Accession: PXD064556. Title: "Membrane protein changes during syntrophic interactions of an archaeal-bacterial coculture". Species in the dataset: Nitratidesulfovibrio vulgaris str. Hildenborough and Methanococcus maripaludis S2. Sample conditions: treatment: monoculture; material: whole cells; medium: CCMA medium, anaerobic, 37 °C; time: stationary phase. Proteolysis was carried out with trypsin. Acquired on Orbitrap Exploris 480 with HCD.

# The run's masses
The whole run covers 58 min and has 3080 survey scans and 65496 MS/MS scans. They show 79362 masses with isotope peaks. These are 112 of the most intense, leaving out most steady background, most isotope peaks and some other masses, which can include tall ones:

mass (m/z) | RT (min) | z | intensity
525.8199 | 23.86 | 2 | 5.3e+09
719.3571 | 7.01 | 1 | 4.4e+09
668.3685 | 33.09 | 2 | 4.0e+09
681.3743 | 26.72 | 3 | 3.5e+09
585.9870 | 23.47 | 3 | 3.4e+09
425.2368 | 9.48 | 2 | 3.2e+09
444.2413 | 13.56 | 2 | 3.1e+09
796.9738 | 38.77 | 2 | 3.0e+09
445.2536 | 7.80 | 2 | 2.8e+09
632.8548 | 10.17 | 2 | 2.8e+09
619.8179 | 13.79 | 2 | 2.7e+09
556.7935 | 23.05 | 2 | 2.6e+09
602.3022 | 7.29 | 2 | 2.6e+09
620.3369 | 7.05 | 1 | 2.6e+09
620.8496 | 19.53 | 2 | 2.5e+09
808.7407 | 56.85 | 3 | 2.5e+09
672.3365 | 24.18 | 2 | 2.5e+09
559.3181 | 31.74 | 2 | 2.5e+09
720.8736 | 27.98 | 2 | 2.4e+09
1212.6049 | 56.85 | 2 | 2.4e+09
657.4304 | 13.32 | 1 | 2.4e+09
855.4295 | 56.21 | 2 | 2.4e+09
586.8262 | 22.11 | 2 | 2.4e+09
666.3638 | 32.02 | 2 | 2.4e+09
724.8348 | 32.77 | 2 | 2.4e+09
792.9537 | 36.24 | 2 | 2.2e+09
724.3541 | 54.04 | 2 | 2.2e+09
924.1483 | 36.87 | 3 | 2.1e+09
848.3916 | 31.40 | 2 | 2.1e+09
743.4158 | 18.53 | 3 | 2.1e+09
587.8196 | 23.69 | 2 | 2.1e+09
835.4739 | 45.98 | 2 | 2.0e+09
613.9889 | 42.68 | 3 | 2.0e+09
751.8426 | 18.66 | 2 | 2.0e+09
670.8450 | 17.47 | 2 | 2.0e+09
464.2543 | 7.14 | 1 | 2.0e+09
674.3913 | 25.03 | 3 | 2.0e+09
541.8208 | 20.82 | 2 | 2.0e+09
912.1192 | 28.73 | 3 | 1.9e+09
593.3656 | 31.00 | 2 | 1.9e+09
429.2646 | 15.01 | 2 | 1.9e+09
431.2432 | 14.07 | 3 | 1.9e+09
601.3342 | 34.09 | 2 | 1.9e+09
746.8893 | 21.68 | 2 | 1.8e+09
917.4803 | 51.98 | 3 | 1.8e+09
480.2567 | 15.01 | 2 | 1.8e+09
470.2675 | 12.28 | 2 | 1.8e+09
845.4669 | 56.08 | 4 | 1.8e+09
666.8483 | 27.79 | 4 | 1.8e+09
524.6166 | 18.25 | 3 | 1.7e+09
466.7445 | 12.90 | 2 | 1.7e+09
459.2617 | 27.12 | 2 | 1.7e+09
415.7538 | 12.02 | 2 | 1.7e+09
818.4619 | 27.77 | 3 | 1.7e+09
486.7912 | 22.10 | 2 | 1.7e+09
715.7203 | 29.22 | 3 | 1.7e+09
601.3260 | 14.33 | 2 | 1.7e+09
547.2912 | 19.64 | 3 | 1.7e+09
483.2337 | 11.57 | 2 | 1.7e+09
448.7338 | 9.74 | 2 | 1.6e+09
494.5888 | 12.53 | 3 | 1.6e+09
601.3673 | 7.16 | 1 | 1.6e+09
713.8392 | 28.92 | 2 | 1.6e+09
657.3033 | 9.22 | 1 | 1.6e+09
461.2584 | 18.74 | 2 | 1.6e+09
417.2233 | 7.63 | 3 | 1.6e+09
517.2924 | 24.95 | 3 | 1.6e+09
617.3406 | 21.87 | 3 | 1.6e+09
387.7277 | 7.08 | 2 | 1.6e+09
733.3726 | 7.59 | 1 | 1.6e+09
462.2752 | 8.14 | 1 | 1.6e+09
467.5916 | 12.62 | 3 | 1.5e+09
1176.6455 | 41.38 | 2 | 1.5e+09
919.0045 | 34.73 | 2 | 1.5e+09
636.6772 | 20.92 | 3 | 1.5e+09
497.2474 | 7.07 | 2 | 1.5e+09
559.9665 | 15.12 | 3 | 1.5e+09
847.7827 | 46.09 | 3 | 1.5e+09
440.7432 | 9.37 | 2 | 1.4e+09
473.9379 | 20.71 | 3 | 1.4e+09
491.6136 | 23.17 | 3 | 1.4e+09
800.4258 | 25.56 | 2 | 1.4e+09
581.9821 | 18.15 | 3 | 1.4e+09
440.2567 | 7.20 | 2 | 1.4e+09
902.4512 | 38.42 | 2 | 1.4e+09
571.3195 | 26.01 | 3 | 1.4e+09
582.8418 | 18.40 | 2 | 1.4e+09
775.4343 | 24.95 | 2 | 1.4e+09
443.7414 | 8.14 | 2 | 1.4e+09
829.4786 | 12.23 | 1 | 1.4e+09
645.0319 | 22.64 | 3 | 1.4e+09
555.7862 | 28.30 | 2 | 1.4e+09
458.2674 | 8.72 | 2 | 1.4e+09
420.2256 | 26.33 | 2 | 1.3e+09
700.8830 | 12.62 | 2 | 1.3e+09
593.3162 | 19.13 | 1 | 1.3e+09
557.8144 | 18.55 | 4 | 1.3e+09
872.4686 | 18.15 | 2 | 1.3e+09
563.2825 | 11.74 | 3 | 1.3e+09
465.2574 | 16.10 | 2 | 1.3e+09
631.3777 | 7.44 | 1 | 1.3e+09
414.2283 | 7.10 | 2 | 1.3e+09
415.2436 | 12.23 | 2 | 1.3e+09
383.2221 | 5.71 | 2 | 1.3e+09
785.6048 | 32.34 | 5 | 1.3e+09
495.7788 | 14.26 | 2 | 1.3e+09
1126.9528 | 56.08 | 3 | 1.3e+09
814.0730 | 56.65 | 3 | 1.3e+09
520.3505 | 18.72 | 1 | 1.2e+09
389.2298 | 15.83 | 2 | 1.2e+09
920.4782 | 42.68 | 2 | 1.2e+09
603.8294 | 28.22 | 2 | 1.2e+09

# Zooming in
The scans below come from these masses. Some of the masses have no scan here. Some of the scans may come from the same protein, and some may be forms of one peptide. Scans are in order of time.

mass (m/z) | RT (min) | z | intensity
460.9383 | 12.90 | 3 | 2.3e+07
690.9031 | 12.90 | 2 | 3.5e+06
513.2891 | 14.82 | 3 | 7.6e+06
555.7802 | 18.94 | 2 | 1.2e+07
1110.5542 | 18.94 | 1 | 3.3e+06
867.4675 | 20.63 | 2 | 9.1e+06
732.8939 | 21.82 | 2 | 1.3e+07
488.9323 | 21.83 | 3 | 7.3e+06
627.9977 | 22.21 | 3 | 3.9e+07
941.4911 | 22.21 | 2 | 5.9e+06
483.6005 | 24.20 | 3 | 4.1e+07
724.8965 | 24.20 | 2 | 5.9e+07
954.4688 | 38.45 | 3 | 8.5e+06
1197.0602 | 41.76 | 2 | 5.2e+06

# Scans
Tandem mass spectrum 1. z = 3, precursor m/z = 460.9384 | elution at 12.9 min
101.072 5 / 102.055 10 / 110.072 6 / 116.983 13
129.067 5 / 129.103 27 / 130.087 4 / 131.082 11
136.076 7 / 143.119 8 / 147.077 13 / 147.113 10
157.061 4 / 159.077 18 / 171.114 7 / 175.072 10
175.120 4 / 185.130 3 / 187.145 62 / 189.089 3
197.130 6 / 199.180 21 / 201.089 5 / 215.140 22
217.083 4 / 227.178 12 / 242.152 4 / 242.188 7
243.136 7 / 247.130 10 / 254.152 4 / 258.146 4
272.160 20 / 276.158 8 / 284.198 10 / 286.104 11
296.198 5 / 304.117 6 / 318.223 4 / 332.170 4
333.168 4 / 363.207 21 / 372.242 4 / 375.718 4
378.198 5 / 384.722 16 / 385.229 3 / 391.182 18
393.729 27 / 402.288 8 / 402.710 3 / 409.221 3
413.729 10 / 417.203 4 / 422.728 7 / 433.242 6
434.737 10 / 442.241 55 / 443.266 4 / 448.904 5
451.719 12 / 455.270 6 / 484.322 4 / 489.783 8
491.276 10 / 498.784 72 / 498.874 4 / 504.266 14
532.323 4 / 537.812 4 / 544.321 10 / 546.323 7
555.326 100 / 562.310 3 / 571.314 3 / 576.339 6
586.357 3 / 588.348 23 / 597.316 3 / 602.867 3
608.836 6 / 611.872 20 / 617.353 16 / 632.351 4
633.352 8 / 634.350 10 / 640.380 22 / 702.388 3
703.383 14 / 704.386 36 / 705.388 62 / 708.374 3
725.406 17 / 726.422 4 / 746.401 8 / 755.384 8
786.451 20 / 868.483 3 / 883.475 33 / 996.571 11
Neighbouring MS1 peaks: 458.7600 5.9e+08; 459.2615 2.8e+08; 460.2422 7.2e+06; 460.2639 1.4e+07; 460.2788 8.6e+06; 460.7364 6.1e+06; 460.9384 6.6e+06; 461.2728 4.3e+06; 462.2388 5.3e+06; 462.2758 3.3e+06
Best match: TGILIGTHGEVRK [firm]
Source protein: K Homology domain-containing protein (MMP0605, Q6LZL9)
Peak labels: 147.113 is y1, 588.348 is y5, 725.406 is y6, 363.207 is y6²⁺, 413.729 is y7²⁺, 883.475 is y8, 442.241 is y8²⁺, 498.784 is y9²⁺, 555.326 is y10²⁺, 611.872 is y11²⁺, 640.380 is y12²⁺, 159.077 is b2, 272.160 is b3, 129.103 is y1-H2O, 130.087 is y1-NH3, 708.374 is y6-NH3, 489.783 is y9-H2O²⁺, 546.323 is y10-H2O²⁺, 602.867 is y11-H2O²⁺, 254.152 is b3-H2O, 131.082 is a2, 143.119 is internal GI-CO, 171.114 is internal GI, 199.180 is internal IL-CO, 227.178 is internal IL, 284.198 is internal GIL, 409.221 is internal IGTH, 102.055 is immonium E, 110.072 is immonium H
Further peaks fit a co-eluting peptide: SSEILKED (2+, m/z 460.73): 175.072 is b2, 304.117 is b3, 391.182 is y3, 504.266 is y4, 617.353 is y5

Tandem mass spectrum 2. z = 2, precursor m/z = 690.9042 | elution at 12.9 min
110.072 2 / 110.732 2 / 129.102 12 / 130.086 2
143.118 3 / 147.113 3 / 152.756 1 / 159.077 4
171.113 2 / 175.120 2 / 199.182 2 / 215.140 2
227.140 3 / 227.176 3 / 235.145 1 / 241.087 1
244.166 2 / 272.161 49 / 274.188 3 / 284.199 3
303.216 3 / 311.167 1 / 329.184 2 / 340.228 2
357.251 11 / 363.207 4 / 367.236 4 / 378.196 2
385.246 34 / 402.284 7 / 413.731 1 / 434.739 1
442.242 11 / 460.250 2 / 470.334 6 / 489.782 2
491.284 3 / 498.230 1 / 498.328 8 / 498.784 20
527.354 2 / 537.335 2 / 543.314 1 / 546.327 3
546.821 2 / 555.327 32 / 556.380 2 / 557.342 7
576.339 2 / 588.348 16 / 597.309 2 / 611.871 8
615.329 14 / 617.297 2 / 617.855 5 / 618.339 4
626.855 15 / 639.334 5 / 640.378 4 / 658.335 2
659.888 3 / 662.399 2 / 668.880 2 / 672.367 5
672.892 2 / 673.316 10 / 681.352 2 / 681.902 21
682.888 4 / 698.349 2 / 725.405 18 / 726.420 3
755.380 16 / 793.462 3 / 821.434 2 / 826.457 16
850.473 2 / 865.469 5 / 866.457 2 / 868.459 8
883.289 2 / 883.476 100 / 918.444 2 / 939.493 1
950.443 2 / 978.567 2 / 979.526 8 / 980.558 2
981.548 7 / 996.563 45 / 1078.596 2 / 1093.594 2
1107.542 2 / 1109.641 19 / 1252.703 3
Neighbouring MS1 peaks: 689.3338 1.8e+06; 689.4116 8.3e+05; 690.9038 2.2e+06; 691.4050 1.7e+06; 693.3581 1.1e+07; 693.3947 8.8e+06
Same neutral mass as scan 1, in a different charge state and at about the same time. Shared peaks include scan 1's y6²⁺, y7²⁺, y8, y8²⁺, y9²⁺, y10²⁺, y11²⁺ and y12²⁺.
Best match: TGILIGTHGEVRK [firm]
Source protein: K Homology domain-containing protein (MMP0605, Q6LZL9)
Peak labels: 147.113 is y1, 303.216 is y2, 402.284 is y3, 588.348 is y5, 725.405 is y6, 363.207 is y6²⁺, 826.457 is y7, 413.731 is y7²⁺, 883.476 is y8, 442.242 is y8²⁺, 996.563 is y9, 498.784 is y9²⁺, 1109.641 is y10, 555.327 is y10²⁺, 611.871 is y11²⁺, 640.378 is y12²⁺, 159.077 is b2, 272.161 is b3, 385.246 is b4, 498.328 is b5, 793.462 is b8, 850.473 is b9, 979.526 is b10, 1078.596 is b11, 617.855 is b12²⁺, 129.102 is y1-H2O, 130.086 is y1-NH3, 865.469 is y8-H2O, 866.457 is y8-NH3, 489.782 is y9-H2O²⁺, 546.327 is y10-H2O²⁺, 367.236 is b4-H2O, 537.335 is b6-H2O, 244.166 is a3, 357.251 is a4, 470.334 is a5, 681.902 is prec-H2O²⁺, 143.118 is internal GI-CO, 171.113 is internal GI, 199.182 is internal IL-CO, 227.176 is internal IL, 284.199 is internal GIL, 110.072 is immonium H

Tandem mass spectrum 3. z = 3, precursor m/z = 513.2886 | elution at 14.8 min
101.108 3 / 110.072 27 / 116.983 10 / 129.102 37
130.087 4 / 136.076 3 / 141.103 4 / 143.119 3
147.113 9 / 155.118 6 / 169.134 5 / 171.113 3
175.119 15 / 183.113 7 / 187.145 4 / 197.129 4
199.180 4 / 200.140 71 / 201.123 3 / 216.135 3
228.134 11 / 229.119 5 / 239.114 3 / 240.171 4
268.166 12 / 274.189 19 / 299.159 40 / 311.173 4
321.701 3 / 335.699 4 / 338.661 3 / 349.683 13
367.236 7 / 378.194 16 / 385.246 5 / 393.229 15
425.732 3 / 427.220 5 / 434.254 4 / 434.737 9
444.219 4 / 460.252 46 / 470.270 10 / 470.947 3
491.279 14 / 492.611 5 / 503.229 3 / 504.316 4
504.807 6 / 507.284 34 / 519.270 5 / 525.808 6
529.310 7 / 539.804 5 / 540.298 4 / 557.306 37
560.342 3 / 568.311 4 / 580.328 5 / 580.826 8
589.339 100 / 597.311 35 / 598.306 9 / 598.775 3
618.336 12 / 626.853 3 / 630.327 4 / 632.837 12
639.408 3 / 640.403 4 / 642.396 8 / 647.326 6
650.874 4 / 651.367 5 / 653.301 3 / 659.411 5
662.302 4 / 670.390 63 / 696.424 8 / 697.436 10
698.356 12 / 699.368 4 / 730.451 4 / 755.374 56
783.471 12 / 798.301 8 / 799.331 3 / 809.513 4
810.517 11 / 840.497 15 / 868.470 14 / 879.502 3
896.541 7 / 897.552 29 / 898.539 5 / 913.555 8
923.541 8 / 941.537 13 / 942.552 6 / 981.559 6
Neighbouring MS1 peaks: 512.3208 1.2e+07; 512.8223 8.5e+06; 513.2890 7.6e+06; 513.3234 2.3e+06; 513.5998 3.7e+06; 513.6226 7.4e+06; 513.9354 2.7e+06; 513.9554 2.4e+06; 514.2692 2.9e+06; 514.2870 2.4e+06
Best match: ERTGILIGTHGEVR [firm]
Source protein: K Homology domain-containing protein (MMP0605, Q6LZL9)
Peak labels: 175.119 is y1, 274.189 is y2, 460.252 is y4, 597.311 is y5, 299.159 is y5²⁺, 698.356 is y6, 349.683 is y6²⁺, 755.374 is y7, 378.194 is y7²⁺, 868.470 is y8, 434.737 is y8²⁺, 981.559 is y9, 491.279 is y9²⁺, 626.853 is y12²⁺, 470.270 is y13³⁺, 444.219 is b4, 557.306 is b5, 670.390 is b6, 335.699 is b6²⁺, 783.471 is b7, 840.497 is b8, 941.537 is b9, 539.804 is b10²⁺, 568.311 is b11²⁺, 632.837 is b12²⁺, 425.732 is y8-H2O²⁺, 618.336 is y12-NH3²⁺, 923.541 is b9-H2O, 529.310 is a5, 642.396 is a6, 507.284 is prec-H2O³⁺, 143.119 is internal GI-CO, 171.113 is internal GI, 201.123 is internal EV-CO, 229.119 is internal EV, 239.114 is internal TH, 385.246 is internal TGIL, 110.072 is immonium H

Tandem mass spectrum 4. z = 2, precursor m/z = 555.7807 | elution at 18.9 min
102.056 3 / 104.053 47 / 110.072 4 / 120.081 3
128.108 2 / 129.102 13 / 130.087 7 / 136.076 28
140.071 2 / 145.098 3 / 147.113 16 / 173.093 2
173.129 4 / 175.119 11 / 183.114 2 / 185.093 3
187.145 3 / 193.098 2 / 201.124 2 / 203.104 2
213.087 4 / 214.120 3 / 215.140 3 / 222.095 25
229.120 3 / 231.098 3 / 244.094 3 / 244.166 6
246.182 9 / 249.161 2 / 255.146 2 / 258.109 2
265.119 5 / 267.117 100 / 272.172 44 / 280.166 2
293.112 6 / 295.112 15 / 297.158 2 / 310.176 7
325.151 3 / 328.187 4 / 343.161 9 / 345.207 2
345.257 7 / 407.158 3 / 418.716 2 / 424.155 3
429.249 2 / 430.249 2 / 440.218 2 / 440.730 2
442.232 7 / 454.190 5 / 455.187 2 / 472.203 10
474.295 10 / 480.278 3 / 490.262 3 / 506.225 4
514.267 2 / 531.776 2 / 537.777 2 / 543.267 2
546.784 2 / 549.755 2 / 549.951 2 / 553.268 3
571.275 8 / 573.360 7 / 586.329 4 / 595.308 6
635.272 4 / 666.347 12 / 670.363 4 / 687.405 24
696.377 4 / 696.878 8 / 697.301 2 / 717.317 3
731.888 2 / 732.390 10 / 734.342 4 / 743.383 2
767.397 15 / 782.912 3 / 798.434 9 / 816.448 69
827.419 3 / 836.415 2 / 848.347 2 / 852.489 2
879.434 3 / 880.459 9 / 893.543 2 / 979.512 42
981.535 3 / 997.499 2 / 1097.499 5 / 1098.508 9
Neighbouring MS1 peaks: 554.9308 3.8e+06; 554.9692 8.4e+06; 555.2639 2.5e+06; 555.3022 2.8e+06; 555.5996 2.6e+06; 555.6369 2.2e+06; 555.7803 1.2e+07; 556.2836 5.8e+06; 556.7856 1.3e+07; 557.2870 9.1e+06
Best match: MYENVEVVK [firm]
Source protein: K Homology domain-containing protein (MMP0605, Q6LZL9)
Peak labels: 147.113 is y1, 246.182 is y2, 474.295 is y4, 573.360 is y5, 687.405 is y6, 816.448 is y7, 979.512 is y8, 490.262 is y8²⁺, 295.112 is b2, 424.155 is b3, 129.102 is y1-H2O, 130.087 is y1-NH3, 798.434 is y7-H2O, 848.347 is b7-NH3, 267.117 is a2, 201.124 is internal VE-CO, 214.120 is internal NV, 229.120 is internal VE, 244.094 is internal EN, 265.119 is internal YE-CO, 293.112 is internal YE, 310.176 is internal VEV-H2O, 325.151 is internal ENV-H2O, 328.187 is internal VEV, 343.161 is internal ENV, 407.158 is internal YEN, 442.232 is internal NVEV, 472.203 is internal ENVE, 506.225 is internal YENV, 102.056 is immonium E, 104.053 is immonium M, 136.076 is immonium Y

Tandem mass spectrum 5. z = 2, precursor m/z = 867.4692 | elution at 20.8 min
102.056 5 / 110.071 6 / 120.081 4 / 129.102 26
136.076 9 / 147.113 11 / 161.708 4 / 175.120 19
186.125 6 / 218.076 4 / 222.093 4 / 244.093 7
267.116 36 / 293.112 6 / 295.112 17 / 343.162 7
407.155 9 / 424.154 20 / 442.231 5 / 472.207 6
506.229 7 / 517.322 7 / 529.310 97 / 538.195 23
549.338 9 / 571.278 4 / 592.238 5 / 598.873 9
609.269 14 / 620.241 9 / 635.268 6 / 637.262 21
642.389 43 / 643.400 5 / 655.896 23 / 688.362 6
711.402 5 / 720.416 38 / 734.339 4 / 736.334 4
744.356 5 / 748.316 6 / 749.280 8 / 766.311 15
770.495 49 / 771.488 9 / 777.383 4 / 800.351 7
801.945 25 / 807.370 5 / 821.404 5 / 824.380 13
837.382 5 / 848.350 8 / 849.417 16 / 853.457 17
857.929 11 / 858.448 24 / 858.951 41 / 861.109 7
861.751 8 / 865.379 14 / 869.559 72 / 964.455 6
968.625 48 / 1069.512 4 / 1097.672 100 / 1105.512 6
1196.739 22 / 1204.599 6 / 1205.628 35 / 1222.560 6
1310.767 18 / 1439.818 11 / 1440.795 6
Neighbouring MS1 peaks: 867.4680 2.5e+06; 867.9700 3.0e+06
Against scan 4, the neutral mass is about 623.38 Da heavier. Recurring here: that scan's b2 and b3. Moved by the same mass: that scan's y1 to 770.495 (y6 here), y2 to 869.559 (y7 here), y4 to 1097.672 (y9 here), y5 to 1196.739 (y10 here), y6 to 1310.767 (y11 here).
Best match: MYENVEVVKIPKER [firm]
Source protein: K Homology domain-containing protein (MMP0605, Q6LZL9)
Peak labels: 175.120 is y1, 529.310 is y4, 642.389 is y5, 770.495 is y6, 869.559 is y7, 968.625 is y8, 1097.672 is y9, 549.338 is y9²⁺, 1196.739 is y10, 598.873 is y10²⁺, 1310.767 is y11, 655.896 is y11²⁺, 1439.818 is y12, 720.416 is y12²⁺, 801.945 is y13²⁺, 295.112 is b2, 424.154 is b3, 538.195 is b4, 637.262 is b5, 766.311 is b6, 865.379 is b7, 964.455 is b8, 1205.628 is b10, 711.402 is y12-H2O²⁺, 620.241 is b5-NH3, 749.280 is b6-NH3, 848.350 is b7-NH3, 267.116 is a2, 609.269 is a5, 837.382 is a7, 858.951 is prec-NH3²⁺, 244.093 is internal EN, 293.112 is internal YE, 343.162 is internal ENV, 407.155 is internal YEN, 442.231 is internal NVEV, 472.207 is internal ENVE, 506.229 is internal YENV, 102.056 is immonium E, 136.076 is immonium Y

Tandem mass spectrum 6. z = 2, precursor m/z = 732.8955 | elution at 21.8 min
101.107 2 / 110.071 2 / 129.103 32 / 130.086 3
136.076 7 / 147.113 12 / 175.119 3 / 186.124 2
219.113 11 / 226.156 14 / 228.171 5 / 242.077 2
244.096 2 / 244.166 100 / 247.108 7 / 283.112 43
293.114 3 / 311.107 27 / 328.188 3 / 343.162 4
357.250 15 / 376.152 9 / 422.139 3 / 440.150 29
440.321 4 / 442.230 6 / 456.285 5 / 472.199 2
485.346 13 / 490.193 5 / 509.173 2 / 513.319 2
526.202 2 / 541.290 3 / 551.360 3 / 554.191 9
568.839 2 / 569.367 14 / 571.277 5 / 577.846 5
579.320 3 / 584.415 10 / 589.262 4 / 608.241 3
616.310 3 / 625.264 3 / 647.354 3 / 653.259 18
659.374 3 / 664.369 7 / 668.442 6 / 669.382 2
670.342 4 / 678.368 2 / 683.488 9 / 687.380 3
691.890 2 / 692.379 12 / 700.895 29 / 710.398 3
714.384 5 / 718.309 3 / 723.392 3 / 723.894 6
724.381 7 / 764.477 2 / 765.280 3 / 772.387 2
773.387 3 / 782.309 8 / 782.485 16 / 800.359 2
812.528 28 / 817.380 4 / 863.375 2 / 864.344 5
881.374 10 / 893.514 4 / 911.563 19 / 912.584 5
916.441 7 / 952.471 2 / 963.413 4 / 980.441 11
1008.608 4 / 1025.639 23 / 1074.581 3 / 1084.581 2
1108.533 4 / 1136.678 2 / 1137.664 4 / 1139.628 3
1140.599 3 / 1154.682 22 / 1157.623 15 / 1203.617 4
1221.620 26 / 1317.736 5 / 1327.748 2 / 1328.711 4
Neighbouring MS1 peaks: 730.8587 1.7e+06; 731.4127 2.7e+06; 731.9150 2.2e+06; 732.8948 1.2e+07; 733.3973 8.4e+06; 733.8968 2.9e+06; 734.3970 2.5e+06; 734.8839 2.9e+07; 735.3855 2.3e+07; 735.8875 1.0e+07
Best match: M(ox)YENVEVVKIPK [firm]
Source protein: K Homology domain-containing protein (MMP0605, Q6LZL9)
Peak labels: 147.113 is y1, 244.166 is y2, 357.250 is y3, 485.346 is y4, 584.415 is y5, 683.488 is y6, 812.528 is y7, 1025.639 is y9, 513.319 is y9²⁺, 1154.682 is y10, 577.846 is y10²⁺, 1317.736 is y11, 659.374 is y11²⁺, 311.107 is b2, 440.150 is b3, 554.191 is b4, 653.259 is b5, 782.309 is b6, 881.374 is b7, 980.441 is b8, 1108.533 is b9, 1221.620 is b10, 129.103 is y1-H2O, 130.086 is y1-NH3, 226.156 is y2-H2O, 1008.608 is y9-NH3, 1136.678 is y10-H2O, 1137.664 is y10-NH3, 568.839 is y10-H2O²⁺, 247.108 is b2-CH4SO, 376.152 is b3-CH4SO, 422.139 is b3-H2O, 490.193 is b4-CH4SO, 589.262 is b5-CH4SO, 718.309 is b6-CH4SO, 765.280 is b6-NH3, 817.380 is b7-CH4SO, 864.344 is b7-NH3, 916.441 is b8-CH4SO, 963.413 is b8-NH3, 1157.623 is b10-CH4SO, 1203.617 is b10-H2O, 283.112 is a2, 526.202 is a4, 625.264 is a5, 700.895 is prec-CH4SO²⁺, 723.894 is prec-H2O²⁺, 724.381 is prec-NH3²⁺, 228.171 is internal VK, 293.114 is internal YE, 328.188 is internal VEV, 343.162 is internal ENV, 440.321 is internal VVKI, 442.230 is internal NVEV, 456.285 is internal EVVK, 101.107 is immonium K, 136.076 is immonium Y

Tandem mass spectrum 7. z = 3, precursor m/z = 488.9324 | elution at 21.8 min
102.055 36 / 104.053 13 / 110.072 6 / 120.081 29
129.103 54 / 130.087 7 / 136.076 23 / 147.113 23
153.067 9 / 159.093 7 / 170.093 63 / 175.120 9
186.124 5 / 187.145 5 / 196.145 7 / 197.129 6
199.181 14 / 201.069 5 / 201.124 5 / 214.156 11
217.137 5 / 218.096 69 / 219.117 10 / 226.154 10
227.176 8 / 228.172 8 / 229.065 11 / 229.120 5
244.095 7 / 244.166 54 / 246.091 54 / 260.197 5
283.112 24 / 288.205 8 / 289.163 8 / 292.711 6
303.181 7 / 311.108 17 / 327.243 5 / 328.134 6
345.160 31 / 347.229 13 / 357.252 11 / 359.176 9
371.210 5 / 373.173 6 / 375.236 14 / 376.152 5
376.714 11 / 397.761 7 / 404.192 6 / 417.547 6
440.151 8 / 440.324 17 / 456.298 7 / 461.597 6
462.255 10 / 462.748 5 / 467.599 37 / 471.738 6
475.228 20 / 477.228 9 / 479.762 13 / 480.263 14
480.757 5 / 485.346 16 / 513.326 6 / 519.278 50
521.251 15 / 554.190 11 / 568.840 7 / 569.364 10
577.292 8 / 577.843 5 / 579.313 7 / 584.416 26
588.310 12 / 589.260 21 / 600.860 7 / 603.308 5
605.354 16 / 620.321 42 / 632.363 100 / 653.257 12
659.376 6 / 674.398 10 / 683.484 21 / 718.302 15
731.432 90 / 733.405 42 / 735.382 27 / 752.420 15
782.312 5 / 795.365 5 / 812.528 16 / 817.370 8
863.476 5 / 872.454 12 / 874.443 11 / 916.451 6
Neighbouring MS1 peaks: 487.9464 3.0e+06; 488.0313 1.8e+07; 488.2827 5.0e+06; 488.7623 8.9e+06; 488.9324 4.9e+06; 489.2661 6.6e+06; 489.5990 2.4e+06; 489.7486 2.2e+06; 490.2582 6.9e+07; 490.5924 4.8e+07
Same neutral mass as scan 6, at another charge and at about the same time. The peaks in common include scan 6's y3, y4, y5, y6, y7, y9²⁺, y10²⁺ and y11²⁺.
Best match: M(ox)YENVEVVKIPK [firm]
Source protein: K Homology domain-containing protein (MMP0605, Q6LZL9)
Peak labels: 147.113 is y1, 244.166 is y2, 357.252 is y3, 485.346 is y4, 584.416 is y5, 292.711 is y5²⁺, 683.484 is y6, 812.528 is y7, 456.298 is y8²⁺, 513.326 is y9²⁺, 577.843 is y10²⁺, 659.376 is y11²⁺, 311.108 is b2, 440.151 is b3, 554.190 is b4, 653.257 is b5, 782.312 is b6, 129.103 is y1-H2O, 130.087 is y1-NH3, 226.154 is y2-H2O, 397.761 is y7-H2O²⁺, 568.840 is y10-H2O²⁺, 376.152 is b3-CH4SO, 589.260 is b5-CH4SO, 718.302 is b6-CH4SO, 916.451 is b8-CH4SO, 283.112 is a2, 467.599 is prec-CH4SO³⁺, 327.243 is internal VVK, 440.324 is internal VVKI, 102.055 is immonium E, 104.053 is immonium M, 136.076 is immonium Y

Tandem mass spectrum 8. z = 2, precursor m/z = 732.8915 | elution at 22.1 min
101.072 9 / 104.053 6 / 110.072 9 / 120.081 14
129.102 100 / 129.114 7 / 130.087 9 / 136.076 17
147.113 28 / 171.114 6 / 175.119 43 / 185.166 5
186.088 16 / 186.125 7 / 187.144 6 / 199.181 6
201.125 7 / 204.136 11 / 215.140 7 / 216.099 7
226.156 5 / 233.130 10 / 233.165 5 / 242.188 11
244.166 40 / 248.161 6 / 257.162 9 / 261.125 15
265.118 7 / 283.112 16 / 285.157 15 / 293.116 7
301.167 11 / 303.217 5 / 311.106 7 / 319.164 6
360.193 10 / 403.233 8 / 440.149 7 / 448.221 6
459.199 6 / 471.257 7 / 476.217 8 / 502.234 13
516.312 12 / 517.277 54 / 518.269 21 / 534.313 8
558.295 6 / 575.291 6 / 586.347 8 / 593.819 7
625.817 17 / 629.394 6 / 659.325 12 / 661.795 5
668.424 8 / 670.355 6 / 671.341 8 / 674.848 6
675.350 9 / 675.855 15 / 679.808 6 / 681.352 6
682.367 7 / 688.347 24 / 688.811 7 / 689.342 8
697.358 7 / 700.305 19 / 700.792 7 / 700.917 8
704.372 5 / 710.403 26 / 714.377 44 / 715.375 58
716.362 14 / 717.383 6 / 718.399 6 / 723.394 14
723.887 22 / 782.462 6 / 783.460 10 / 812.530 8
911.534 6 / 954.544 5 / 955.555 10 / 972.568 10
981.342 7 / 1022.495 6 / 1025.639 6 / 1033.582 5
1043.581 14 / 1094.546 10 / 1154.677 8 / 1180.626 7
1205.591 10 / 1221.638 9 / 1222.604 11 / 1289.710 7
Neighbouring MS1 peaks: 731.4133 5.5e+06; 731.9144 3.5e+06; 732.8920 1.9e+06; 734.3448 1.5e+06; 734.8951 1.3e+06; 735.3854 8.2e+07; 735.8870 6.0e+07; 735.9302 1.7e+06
Same neutral mass as scan 7, in a different charge state and at about the same time. Shared peaks include scan 7's b2, b3, y1, y2 and y7.
Best match: M(ox)YENVEVVKIPK [good]
Source protein: K Homology domain-containing protein (MMP0605, Q6LZL9)
Peak labels: 147.113 is y1, 244.166 is y2, 812.530 is y7, 1025.639 is y9, 1154.677 is y10, 311.106 is b2, 440.149 is b3, 1221.638 is b10, 129.102 is y1-H2O, 130.087 is y1-NH3, 226.156 is y2-H2O, 283.112 is a2, 723.887 is prec-H2O²⁺, 104.053 is immonium M, 136.076 is immonium Y

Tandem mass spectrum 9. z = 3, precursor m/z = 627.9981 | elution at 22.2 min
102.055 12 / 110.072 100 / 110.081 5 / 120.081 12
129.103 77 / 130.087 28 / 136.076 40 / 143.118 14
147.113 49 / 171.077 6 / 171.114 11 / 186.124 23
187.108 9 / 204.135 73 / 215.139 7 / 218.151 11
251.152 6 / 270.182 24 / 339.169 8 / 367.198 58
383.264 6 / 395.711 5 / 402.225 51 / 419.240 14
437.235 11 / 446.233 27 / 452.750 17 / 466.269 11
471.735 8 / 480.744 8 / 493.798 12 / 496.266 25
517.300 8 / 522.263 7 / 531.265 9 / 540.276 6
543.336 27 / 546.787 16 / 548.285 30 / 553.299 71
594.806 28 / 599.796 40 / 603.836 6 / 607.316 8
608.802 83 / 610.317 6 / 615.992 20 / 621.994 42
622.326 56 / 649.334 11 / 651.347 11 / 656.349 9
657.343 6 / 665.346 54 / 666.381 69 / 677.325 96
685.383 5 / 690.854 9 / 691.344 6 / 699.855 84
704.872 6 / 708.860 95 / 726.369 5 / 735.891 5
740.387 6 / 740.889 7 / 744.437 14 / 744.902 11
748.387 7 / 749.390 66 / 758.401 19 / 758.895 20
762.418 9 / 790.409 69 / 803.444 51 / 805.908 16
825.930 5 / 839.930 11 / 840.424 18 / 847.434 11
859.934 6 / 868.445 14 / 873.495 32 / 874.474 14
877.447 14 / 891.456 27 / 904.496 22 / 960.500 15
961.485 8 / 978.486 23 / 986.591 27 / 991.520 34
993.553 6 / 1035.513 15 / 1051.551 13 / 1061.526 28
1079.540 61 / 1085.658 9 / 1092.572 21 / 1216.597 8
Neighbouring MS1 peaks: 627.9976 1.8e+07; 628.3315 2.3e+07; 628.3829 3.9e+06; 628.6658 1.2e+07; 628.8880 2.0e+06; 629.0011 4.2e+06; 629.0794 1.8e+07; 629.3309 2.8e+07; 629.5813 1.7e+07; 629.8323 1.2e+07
Best match: RYVEELTSTHISVYGK [firm]
Source protein: K Homology domain-containing protein (MMP0605, Q6LZL9)
Peak labels: 147.113 is y1, 204.135 is y2, 367.198 is y3, 466.269 is y4, 553.299 is y5, 666.381 is y6, 803.444 is y7, 402.225 is y7²⁺, 904.496 is y8, 452.750 is y8²⁺, 991.520 is y9, 496.266 is y9²⁺, 1092.572 is y10, 546.787 is y10²⁺, 419.240 is b3, 548.285 is b4, 677.325 is b5, 339.169 is b5²⁺, 790.409 is b6, 395.711 is b6²⁺, 891.456 is b7, 446.233 is b7²⁺, 978.486 is b8, 1079.540 is b9, 540.276 is b9²⁺, 1216.597 is b10, 608.802 is b10²⁺, 665.346 is b11²⁺, 708.860 is b12²⁺, 758.401 is b13²⁺, 839.930 is b14²⁺, 868.445 is b15²⁺, 129.103 is y1-H2O, 130.087 is y1-NH3, 186.124 is y2-H2O, 187.108 is y2-NH3, 531.265 is b4-NH3, 437.235 is b7-H2O²⁺, 480.744 is b8-H2O²⁺, 1061.526 is b9-H2O, 599.796 is b10-H2O²⁺, 656.349 is b11-H2O²⁺, 699.855 is b12-H2O²⁺, 749.390 is b13-H2O²⁺, 859.934 is b15-NH3²⁺, 649.334 is a5, 762.418 is a6, 1051.551 is a9, 621.994 is prec-H2O³⁺, 622.326 is prec-NH3³⁺, 215.139 is internal LT, 251.152 is internal HI, 102.055 is immonium E, 110.072 is immonium H, 136.076 is immonium Y, 840.424 is b14²⁺ iso1
Further peaks fit a co-eluting peptide: GIVIEKVGLEAK (2+, m/z 628.39): 171.114 is b2, 218.151 is y2, 270.182 is b3, 383.264 is b4, 517.300 is y5, 986.591 is y9, 1085.658 is y10

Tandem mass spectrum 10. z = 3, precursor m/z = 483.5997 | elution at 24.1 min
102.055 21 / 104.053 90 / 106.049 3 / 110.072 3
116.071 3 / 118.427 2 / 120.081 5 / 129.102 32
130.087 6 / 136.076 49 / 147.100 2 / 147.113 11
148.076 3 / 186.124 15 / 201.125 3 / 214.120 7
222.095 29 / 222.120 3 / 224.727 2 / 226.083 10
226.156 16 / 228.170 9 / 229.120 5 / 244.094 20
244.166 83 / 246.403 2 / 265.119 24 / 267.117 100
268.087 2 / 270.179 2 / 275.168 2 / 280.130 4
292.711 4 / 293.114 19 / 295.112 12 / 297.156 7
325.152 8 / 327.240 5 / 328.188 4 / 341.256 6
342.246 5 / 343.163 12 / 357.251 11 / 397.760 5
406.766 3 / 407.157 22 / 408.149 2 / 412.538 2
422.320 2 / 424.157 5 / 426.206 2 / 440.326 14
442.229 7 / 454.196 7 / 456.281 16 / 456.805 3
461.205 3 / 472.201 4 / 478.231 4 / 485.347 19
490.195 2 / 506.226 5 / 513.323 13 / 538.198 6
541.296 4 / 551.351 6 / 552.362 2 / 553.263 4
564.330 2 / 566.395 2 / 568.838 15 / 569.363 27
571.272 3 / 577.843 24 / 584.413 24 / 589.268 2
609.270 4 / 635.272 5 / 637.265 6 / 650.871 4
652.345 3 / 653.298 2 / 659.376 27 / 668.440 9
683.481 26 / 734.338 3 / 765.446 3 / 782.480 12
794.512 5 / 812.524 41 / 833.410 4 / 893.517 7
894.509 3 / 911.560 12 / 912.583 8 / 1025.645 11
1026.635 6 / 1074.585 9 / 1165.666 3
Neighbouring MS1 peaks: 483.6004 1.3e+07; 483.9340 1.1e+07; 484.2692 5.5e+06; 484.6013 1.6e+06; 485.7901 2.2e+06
Against scan 8, this peptide measures about 15.99 Da lighter. The peaks in common include that scan's y1, y2, y7 and y9. Shifted by that mass: that scan's b2 to 295.112, b3 to 424.157.
Best match: MYENVEVVKIPK [firm]
Source protein: K Homology domain-containing protein (MMP0605, Q6LZL9)
Peak labels: 147.113 is y1, 244.166 is y2, 357.251 is y3, 485.347 is y4, 584.413 is y5, 292.711 is y5²⁺, 683.481 is y6, 342.246 is y6²⁺, 812.524 is y7, 406.766 is y7²⁺, 1025.645 is y9, 513.323 is y9²⁺, 577.843 is y10²⁺, 659.376 is y11²⁺, 295.112 is b2, 424.157 is b3, 538.198 is b4, 637.265 is b5, 129.102 is y1-H2O, 130.087 is y1-NH3, 226.156 is y2-H2O, 794.512 is y7-H2O, 397.760 is y7-H2O²⁺, 568.838 is y10-H2O²⁺, 267.117 is a2, 609.270 is a5, 186.124 is internal NV-CO, 201.125 is internal VE-CO, 214.120 is internal NV, 226.083 is internal EN-H2O, 228.170 is internal VK, 229.120 is internal VE, 244.094 is internal EN, 265.119 is internal YE-CO, 293.114 is internal YE, 325.152 is internal ENV-H2O, 327.240 is internal VVK, 328.188 is internal VEV, 341.256 is internal VKI, 343.163 is internal ENV, 407.157 is internal YEN, 440.326 is internal VVKI, 442.229 is internal NVEV, 456.281 is internal EVVK, 506.226 is internal YENV, 102.055 is immonium E, 104.053 is immonium M, 136.076 is immonium Y

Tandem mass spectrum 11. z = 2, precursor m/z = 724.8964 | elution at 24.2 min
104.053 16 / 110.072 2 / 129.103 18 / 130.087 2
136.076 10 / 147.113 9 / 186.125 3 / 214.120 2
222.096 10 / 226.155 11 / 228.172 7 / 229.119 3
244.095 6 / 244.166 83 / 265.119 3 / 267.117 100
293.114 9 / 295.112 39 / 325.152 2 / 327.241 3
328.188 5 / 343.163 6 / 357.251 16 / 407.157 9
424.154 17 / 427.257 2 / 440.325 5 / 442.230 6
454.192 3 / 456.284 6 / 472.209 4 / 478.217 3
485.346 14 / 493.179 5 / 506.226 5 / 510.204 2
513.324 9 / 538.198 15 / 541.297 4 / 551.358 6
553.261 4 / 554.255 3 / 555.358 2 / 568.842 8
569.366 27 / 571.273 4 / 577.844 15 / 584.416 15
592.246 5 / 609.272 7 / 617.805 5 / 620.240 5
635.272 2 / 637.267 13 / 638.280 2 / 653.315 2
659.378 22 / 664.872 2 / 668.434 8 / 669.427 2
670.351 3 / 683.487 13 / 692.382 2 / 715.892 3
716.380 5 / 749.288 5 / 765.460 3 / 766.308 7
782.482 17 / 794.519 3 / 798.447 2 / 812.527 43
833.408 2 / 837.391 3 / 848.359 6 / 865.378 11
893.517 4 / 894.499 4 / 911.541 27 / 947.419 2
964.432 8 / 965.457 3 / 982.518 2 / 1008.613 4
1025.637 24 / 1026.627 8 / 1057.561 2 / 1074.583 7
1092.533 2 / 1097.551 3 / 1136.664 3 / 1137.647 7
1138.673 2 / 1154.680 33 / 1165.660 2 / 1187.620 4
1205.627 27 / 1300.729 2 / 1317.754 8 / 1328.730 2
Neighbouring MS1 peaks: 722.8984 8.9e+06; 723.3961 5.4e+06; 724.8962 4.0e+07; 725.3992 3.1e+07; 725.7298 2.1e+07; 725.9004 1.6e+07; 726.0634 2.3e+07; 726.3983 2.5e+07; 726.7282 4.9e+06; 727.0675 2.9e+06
The same neutral mass as scan 10, at another charge and at about the same time. Shared peaks include that scan's y4, y5, y6, y7, y9, y9²⁺, y10²⁺ and y11²⁺.
Best match: MYENVEVVKIPK [firm]
Source protein: K Homology domain-containing protein (MMP0605, Q6LZL9)
Peak labels: 147.113 is y1, 244.166 is y2, 357.251 is y3, 485.346 is y4, 584.416 is y5, 683.487 is y6, 812.527 is y7, 1025.637 is y9, 513.324 is y9²⁺, 1154.680 is y10, 577.844 is y10²⁺, 1317.754 is y11, 659.378 is y11²⁺, 295.112 is b2, 424.154 is b3, 538.198 is b4, 637.267 is b5, 766.308 is b6, 865.378 is b7, 1092.533 is b9, 1205.627 is b10, 129.103 is y1-H2O, 130.087 is y1-NH3, 226.155 is y2-H2O, 794.519 is y7-H2O, 1008.613 is y9-NH3, 1136.664 is y10-H2O, 1137.647 is y10-NH3, 568.842 is y10-H2O²⁺, 1300.729 is y11-NH3, 620.240 is b5-NH3, 749.288 is b6-NH3, 848.359 is b7-NH3, 947.419 is b8-NH3, 1187.620 is b10-H2O, 267.117 is a2, 510.204 is a4, 609.272 is a5, 715.892 is prec-H2O²⁺, 716.380 is prec-NH3²⁺, 186.125 is internal NV-CO, 214.120 is internal NV, 228.172 is internal VK, 229.119 is internal VE, 244.095 is internal EN, 265.119 is internal YE-CO, 293.114 is internal YE, 325.152 is internal ENV-H2O, 327.241 is internal VVK, 328.188 is internal VEV, 343.163 is internal ENV, 407.157 is internal YEN, 427.257 is internal VEVV, 440.325 is internal VVKI, 442.230 is internal NVEV, 456.284 is internal EVVK, 506.226 is internal YENV, 104.053 is immonium M, 136.076 is immonium Y

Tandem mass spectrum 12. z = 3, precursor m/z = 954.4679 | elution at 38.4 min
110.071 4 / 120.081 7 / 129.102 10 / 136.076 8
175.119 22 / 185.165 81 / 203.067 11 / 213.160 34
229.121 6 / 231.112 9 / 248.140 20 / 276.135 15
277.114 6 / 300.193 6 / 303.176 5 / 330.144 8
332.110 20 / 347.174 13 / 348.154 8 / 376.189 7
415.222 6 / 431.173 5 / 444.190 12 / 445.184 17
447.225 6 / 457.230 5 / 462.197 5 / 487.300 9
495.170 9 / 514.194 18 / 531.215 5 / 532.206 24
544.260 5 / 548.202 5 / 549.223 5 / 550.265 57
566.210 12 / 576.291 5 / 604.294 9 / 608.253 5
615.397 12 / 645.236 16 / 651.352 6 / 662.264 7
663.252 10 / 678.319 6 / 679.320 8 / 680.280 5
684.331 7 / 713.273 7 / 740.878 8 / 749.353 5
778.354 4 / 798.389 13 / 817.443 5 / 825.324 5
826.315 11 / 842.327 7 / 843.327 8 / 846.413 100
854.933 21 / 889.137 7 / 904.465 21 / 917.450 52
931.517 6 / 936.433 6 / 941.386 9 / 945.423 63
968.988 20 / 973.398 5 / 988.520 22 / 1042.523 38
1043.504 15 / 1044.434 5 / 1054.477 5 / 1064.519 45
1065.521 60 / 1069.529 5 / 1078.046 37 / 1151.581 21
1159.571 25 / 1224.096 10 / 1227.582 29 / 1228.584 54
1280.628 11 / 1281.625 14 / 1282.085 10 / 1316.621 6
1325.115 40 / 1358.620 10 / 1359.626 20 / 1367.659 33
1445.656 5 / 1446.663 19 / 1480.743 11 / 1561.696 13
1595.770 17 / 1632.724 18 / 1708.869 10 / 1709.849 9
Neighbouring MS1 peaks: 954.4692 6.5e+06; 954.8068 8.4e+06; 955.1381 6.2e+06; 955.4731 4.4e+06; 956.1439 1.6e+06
Best match: LVSDEYAFEVIDISEYGNSDKAIQR [tentative]; or LVSDEYAFEVIDISEYGNSDKALQR [tentative]
I/L variants: identical fragment masses.
Source protein: K Homology domain-containing protein (MMP0605, Q6LZL9)
Peak labels (first sequence): 175.119 is y1, 303.176 is y2, 487.300 is y4, 615.397 is y5, 988.520 is y9, 1151.581 is y10, 576.291 is y10²⁺, 1280.628 is y11, 1367.659 is y12, 684.331 is y12²⁺, 1480.743 is y13, 740.878 is y13²⁺, 1595.770 is y14, 798.389 is y14²⁺, 1708.869 is y15, 854.933 is y15²⁺, 904.465 is y16²⁺, 968.988 is y17²⁺, 1042.523 is y18²⁺, 1078.046 is y19²⁺, 1159.571 is y20²⁺, 1224.096 is y21²⁺, 1325.115 is y23²⁺, 213.160 is b2, 300.193 is b3, 415.222 is b4, 544.260 is b5, 1054.477 is b9, 846.413 is y15-NH3²⁺, 1069.529 is y19-NH3²⁺, 1316.621 is y23-NH3²⁺, 185.165 is a2, 203.067 is internal SD, 229.121 is internal EV, 330.144 is internal AFE-H2O, 332.110 is internal SDE, 348.154 is internal AFE, 376.189 is internal FEV, 447.225 is internal AFEV, 457.230 is internal EVID, 495.170 is internal SDEY, 120.081 is immonium F, 136.076 is immonium Y, 1281.625 is y11 iso1

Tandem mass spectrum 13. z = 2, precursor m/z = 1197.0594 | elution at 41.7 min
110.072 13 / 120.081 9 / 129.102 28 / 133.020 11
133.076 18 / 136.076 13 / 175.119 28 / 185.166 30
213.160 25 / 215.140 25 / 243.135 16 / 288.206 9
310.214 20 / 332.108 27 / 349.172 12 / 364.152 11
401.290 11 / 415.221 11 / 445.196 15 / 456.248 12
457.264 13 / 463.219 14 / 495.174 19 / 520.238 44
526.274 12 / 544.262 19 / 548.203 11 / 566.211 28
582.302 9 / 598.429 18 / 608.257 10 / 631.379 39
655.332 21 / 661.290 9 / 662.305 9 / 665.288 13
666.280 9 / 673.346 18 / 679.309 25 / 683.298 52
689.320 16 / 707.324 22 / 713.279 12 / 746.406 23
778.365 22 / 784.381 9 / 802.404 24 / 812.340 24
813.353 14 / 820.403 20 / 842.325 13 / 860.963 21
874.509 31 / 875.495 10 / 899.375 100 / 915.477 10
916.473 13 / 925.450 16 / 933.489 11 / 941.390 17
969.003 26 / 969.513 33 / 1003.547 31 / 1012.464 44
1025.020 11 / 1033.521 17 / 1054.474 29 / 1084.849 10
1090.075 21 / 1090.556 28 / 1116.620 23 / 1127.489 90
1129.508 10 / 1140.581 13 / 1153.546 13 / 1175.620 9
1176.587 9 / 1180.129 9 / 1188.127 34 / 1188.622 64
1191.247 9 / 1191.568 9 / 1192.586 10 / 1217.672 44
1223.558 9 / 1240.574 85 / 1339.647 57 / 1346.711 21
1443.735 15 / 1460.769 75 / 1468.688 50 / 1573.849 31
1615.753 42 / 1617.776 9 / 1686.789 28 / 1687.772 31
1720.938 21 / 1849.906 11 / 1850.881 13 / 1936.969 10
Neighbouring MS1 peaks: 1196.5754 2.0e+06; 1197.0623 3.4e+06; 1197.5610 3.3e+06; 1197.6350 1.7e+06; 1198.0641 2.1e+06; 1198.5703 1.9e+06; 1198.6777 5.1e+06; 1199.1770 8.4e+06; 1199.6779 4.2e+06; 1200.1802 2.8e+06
Best match: LVSDEYAFEVIDISEYGNSDK [firm]
Source protein: K Homology domain-containing protein (MMP0605, Q6LZL9)
Peak labels: 349.172 is y3, 463.219 is y4, 520.238 is y5, 683.298 is y6, 812.340 is y7, 899.375 is y8, 1012.464 is y9, 1127.489 is y10, 1240.574 is y11, 1339.647 is y12, 1468.688 is y13, 1615.753 is y14, 1686.789 is y15, 213.160 is b2, 415.221 is b4, 544.262 is b5, 707.324 is b6, 778.365 is b7, 1054.474 is b9, 1153.546 is b10, 129.102 is y1-H2O, 665.288 is y6-H2O, 666.280 is y6-NH3, 1223.558 is y11-NH3, 689.320 is b6-H2O, 185.166 is a2, 332.108 is internal SDE, 364.152 is internal EYA, 445.196 is internal DISE, 495.174 is internal SDEY, 120.081 is immonium F, 136.076 is immonium Y
Further peaks fit a co-eluting peptide: LTIESEFINETLEKDTEIIR (2+, m/z 1197.13): 175.119 is y1, 215.140 is b2, 288.206 is y2, 401.290 is y3, 457.264 is b4, 631.379 is y5, 673.346 is b6, 746.406 is y6, 933.489 is b8, 1003.547 is y8, 1176.587 is b10, 1217.672 is y10, 1346.711 is y11, 1460.769 is y12, 1573.849 is y13

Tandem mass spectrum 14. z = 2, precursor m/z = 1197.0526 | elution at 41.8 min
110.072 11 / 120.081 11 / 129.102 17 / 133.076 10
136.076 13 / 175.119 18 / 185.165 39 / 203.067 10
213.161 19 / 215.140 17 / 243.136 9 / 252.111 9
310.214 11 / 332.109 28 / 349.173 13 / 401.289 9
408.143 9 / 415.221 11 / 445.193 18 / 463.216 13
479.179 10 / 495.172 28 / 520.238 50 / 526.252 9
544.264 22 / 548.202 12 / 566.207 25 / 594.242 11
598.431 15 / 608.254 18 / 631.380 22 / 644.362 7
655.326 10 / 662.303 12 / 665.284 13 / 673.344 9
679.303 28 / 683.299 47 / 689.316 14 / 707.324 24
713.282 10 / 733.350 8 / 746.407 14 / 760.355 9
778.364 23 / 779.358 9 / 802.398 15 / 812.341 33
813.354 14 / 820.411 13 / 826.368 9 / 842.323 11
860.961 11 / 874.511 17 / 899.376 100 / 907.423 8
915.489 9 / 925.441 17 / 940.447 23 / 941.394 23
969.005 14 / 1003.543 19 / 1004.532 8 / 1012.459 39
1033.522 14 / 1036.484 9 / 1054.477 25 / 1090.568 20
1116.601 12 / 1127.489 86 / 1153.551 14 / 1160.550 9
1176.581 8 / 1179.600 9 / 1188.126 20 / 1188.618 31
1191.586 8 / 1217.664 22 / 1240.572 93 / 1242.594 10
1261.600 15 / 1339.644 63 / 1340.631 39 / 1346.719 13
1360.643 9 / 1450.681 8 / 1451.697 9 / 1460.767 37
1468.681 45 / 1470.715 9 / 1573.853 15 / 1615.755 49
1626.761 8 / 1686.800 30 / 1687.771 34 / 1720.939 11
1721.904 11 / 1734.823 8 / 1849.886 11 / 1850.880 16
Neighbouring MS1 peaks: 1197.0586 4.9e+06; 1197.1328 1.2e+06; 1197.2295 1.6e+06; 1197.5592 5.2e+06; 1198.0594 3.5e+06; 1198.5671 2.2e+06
The same precursor as scan 13 and at about the same time. Shared peaks include that scan's y8, y9, y10, y11, y12, y13, y14 and y15.
Best match: LVSDEYAFEVIDISEYGNSDK [good]
Source protein: K Homology domain-containing protein (MMP0605, Q6LZL9)
Peak labels: 349.173 is y3, 463.216 is y4, 520.238 is y5, 683.299 is y6, 812.341 is y7, 899.376 is y8, 1012.459 is y9, 1127.489 is y10, 1240.572 is y11, 1339.644 is y12, 1468.681 is y13, 1615.755 is y14, 1686.800 is y15, 213.161 is b2, 415.221 is b4, 544.264 is b5, 707.324 is b6, 778.364 is b7, 925.441 is b8, 1054.477 is b9, 1153.551 is b10, 129.102 is y1-H2O, 1450.681 is y13-H2O, 526.252 is b5-H2O, 689.316 is b6-H2O, 760.355 is b7-H2O, 907.423 is b8-H2O, 185.165 is a2, 203.067 is internal SD, 332.109 is internal SDE, 408.143 is internal DEY, 445.193 is internal DISE, 479.179 is internal DEYA, 495.172 is internal SDEY, 120.081 is immonium F, 136.076 is immonium Y, 1451.697 is y13-H2O iso1
Further peaks fit a co-eluting peptide: LTIESEFINETLEKDTEIIR (2+, m/z 1197.13): 175.119 is y1, 215.140 is b2, 401.289 is y3, 631.380 is y5, 673.344 is b6, 746.407 is y6, 820.411 is b7, 1003.543 is y8, 1176.581 is b10, 1346.719 is y11, 1460.767 is y12, 1573.853 is y13

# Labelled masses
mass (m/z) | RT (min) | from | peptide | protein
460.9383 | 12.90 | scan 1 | TGILIGTHGEVRK | K Homology domain-containing protein (Q6LZL9)
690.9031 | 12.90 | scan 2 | TGILIGTHGEVRK | K Homology domain-containing protein (Q6LZL9)
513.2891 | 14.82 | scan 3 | ERTGILIGTHGEVR | K Homology domain-containing protein (Q6LZL9)
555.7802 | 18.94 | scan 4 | MYENVEVVK | K Homology domain-containing protein (Q6LZL9)
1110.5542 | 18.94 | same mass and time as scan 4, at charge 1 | MYENVEVVK | K Homology domain-containing protein (Q6LZL9)
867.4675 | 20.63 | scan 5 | MYENVEVVKIPKER | K Homology domain-containing protein (Q6LZL9)
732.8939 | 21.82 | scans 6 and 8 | M(ox)YENVEVVKIPK | K Homology domain-containing protein (Q6LZL9)
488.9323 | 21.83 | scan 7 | M(ox)YENVEVVKIPK | K Homology domain-containing protein (Q6LZL9)
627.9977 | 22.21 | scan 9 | RYVEELTSTHISVYGK | K Homology domain-containing protein (Q6LZL9)
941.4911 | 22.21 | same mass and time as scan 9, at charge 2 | RYVEELTSTHISVYGK | K Homology domain-containing protein (Q6LZL9)
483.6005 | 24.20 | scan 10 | MYENVEVVKIPK | K Homology domain-containing protein (Q6LZL9)
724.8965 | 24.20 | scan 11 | MYENVEVVKIPK | K Homology domain-containing protein (Q6LZL9)
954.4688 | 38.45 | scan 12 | LVSDEYAFEVIDISEYGNSDKAIQR (I or L uncertain) | K Homology domain-containing protein (Q6LZL9)
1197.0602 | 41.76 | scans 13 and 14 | LVSDEYAFEVIDISEYGNSDK | K Homology domain-containing protein (Q6LZL9)

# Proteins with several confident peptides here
- Scans 1, 2, 3, 4, 5, 6, 7, 8, 9, 10, 11, 12, 13 and 14: 8 peptides of K Homology domain-containing protein (MMP0605, Q6LZL9). These scans cover residues 1-27, 81-105 and 119-134 of its 184 residues.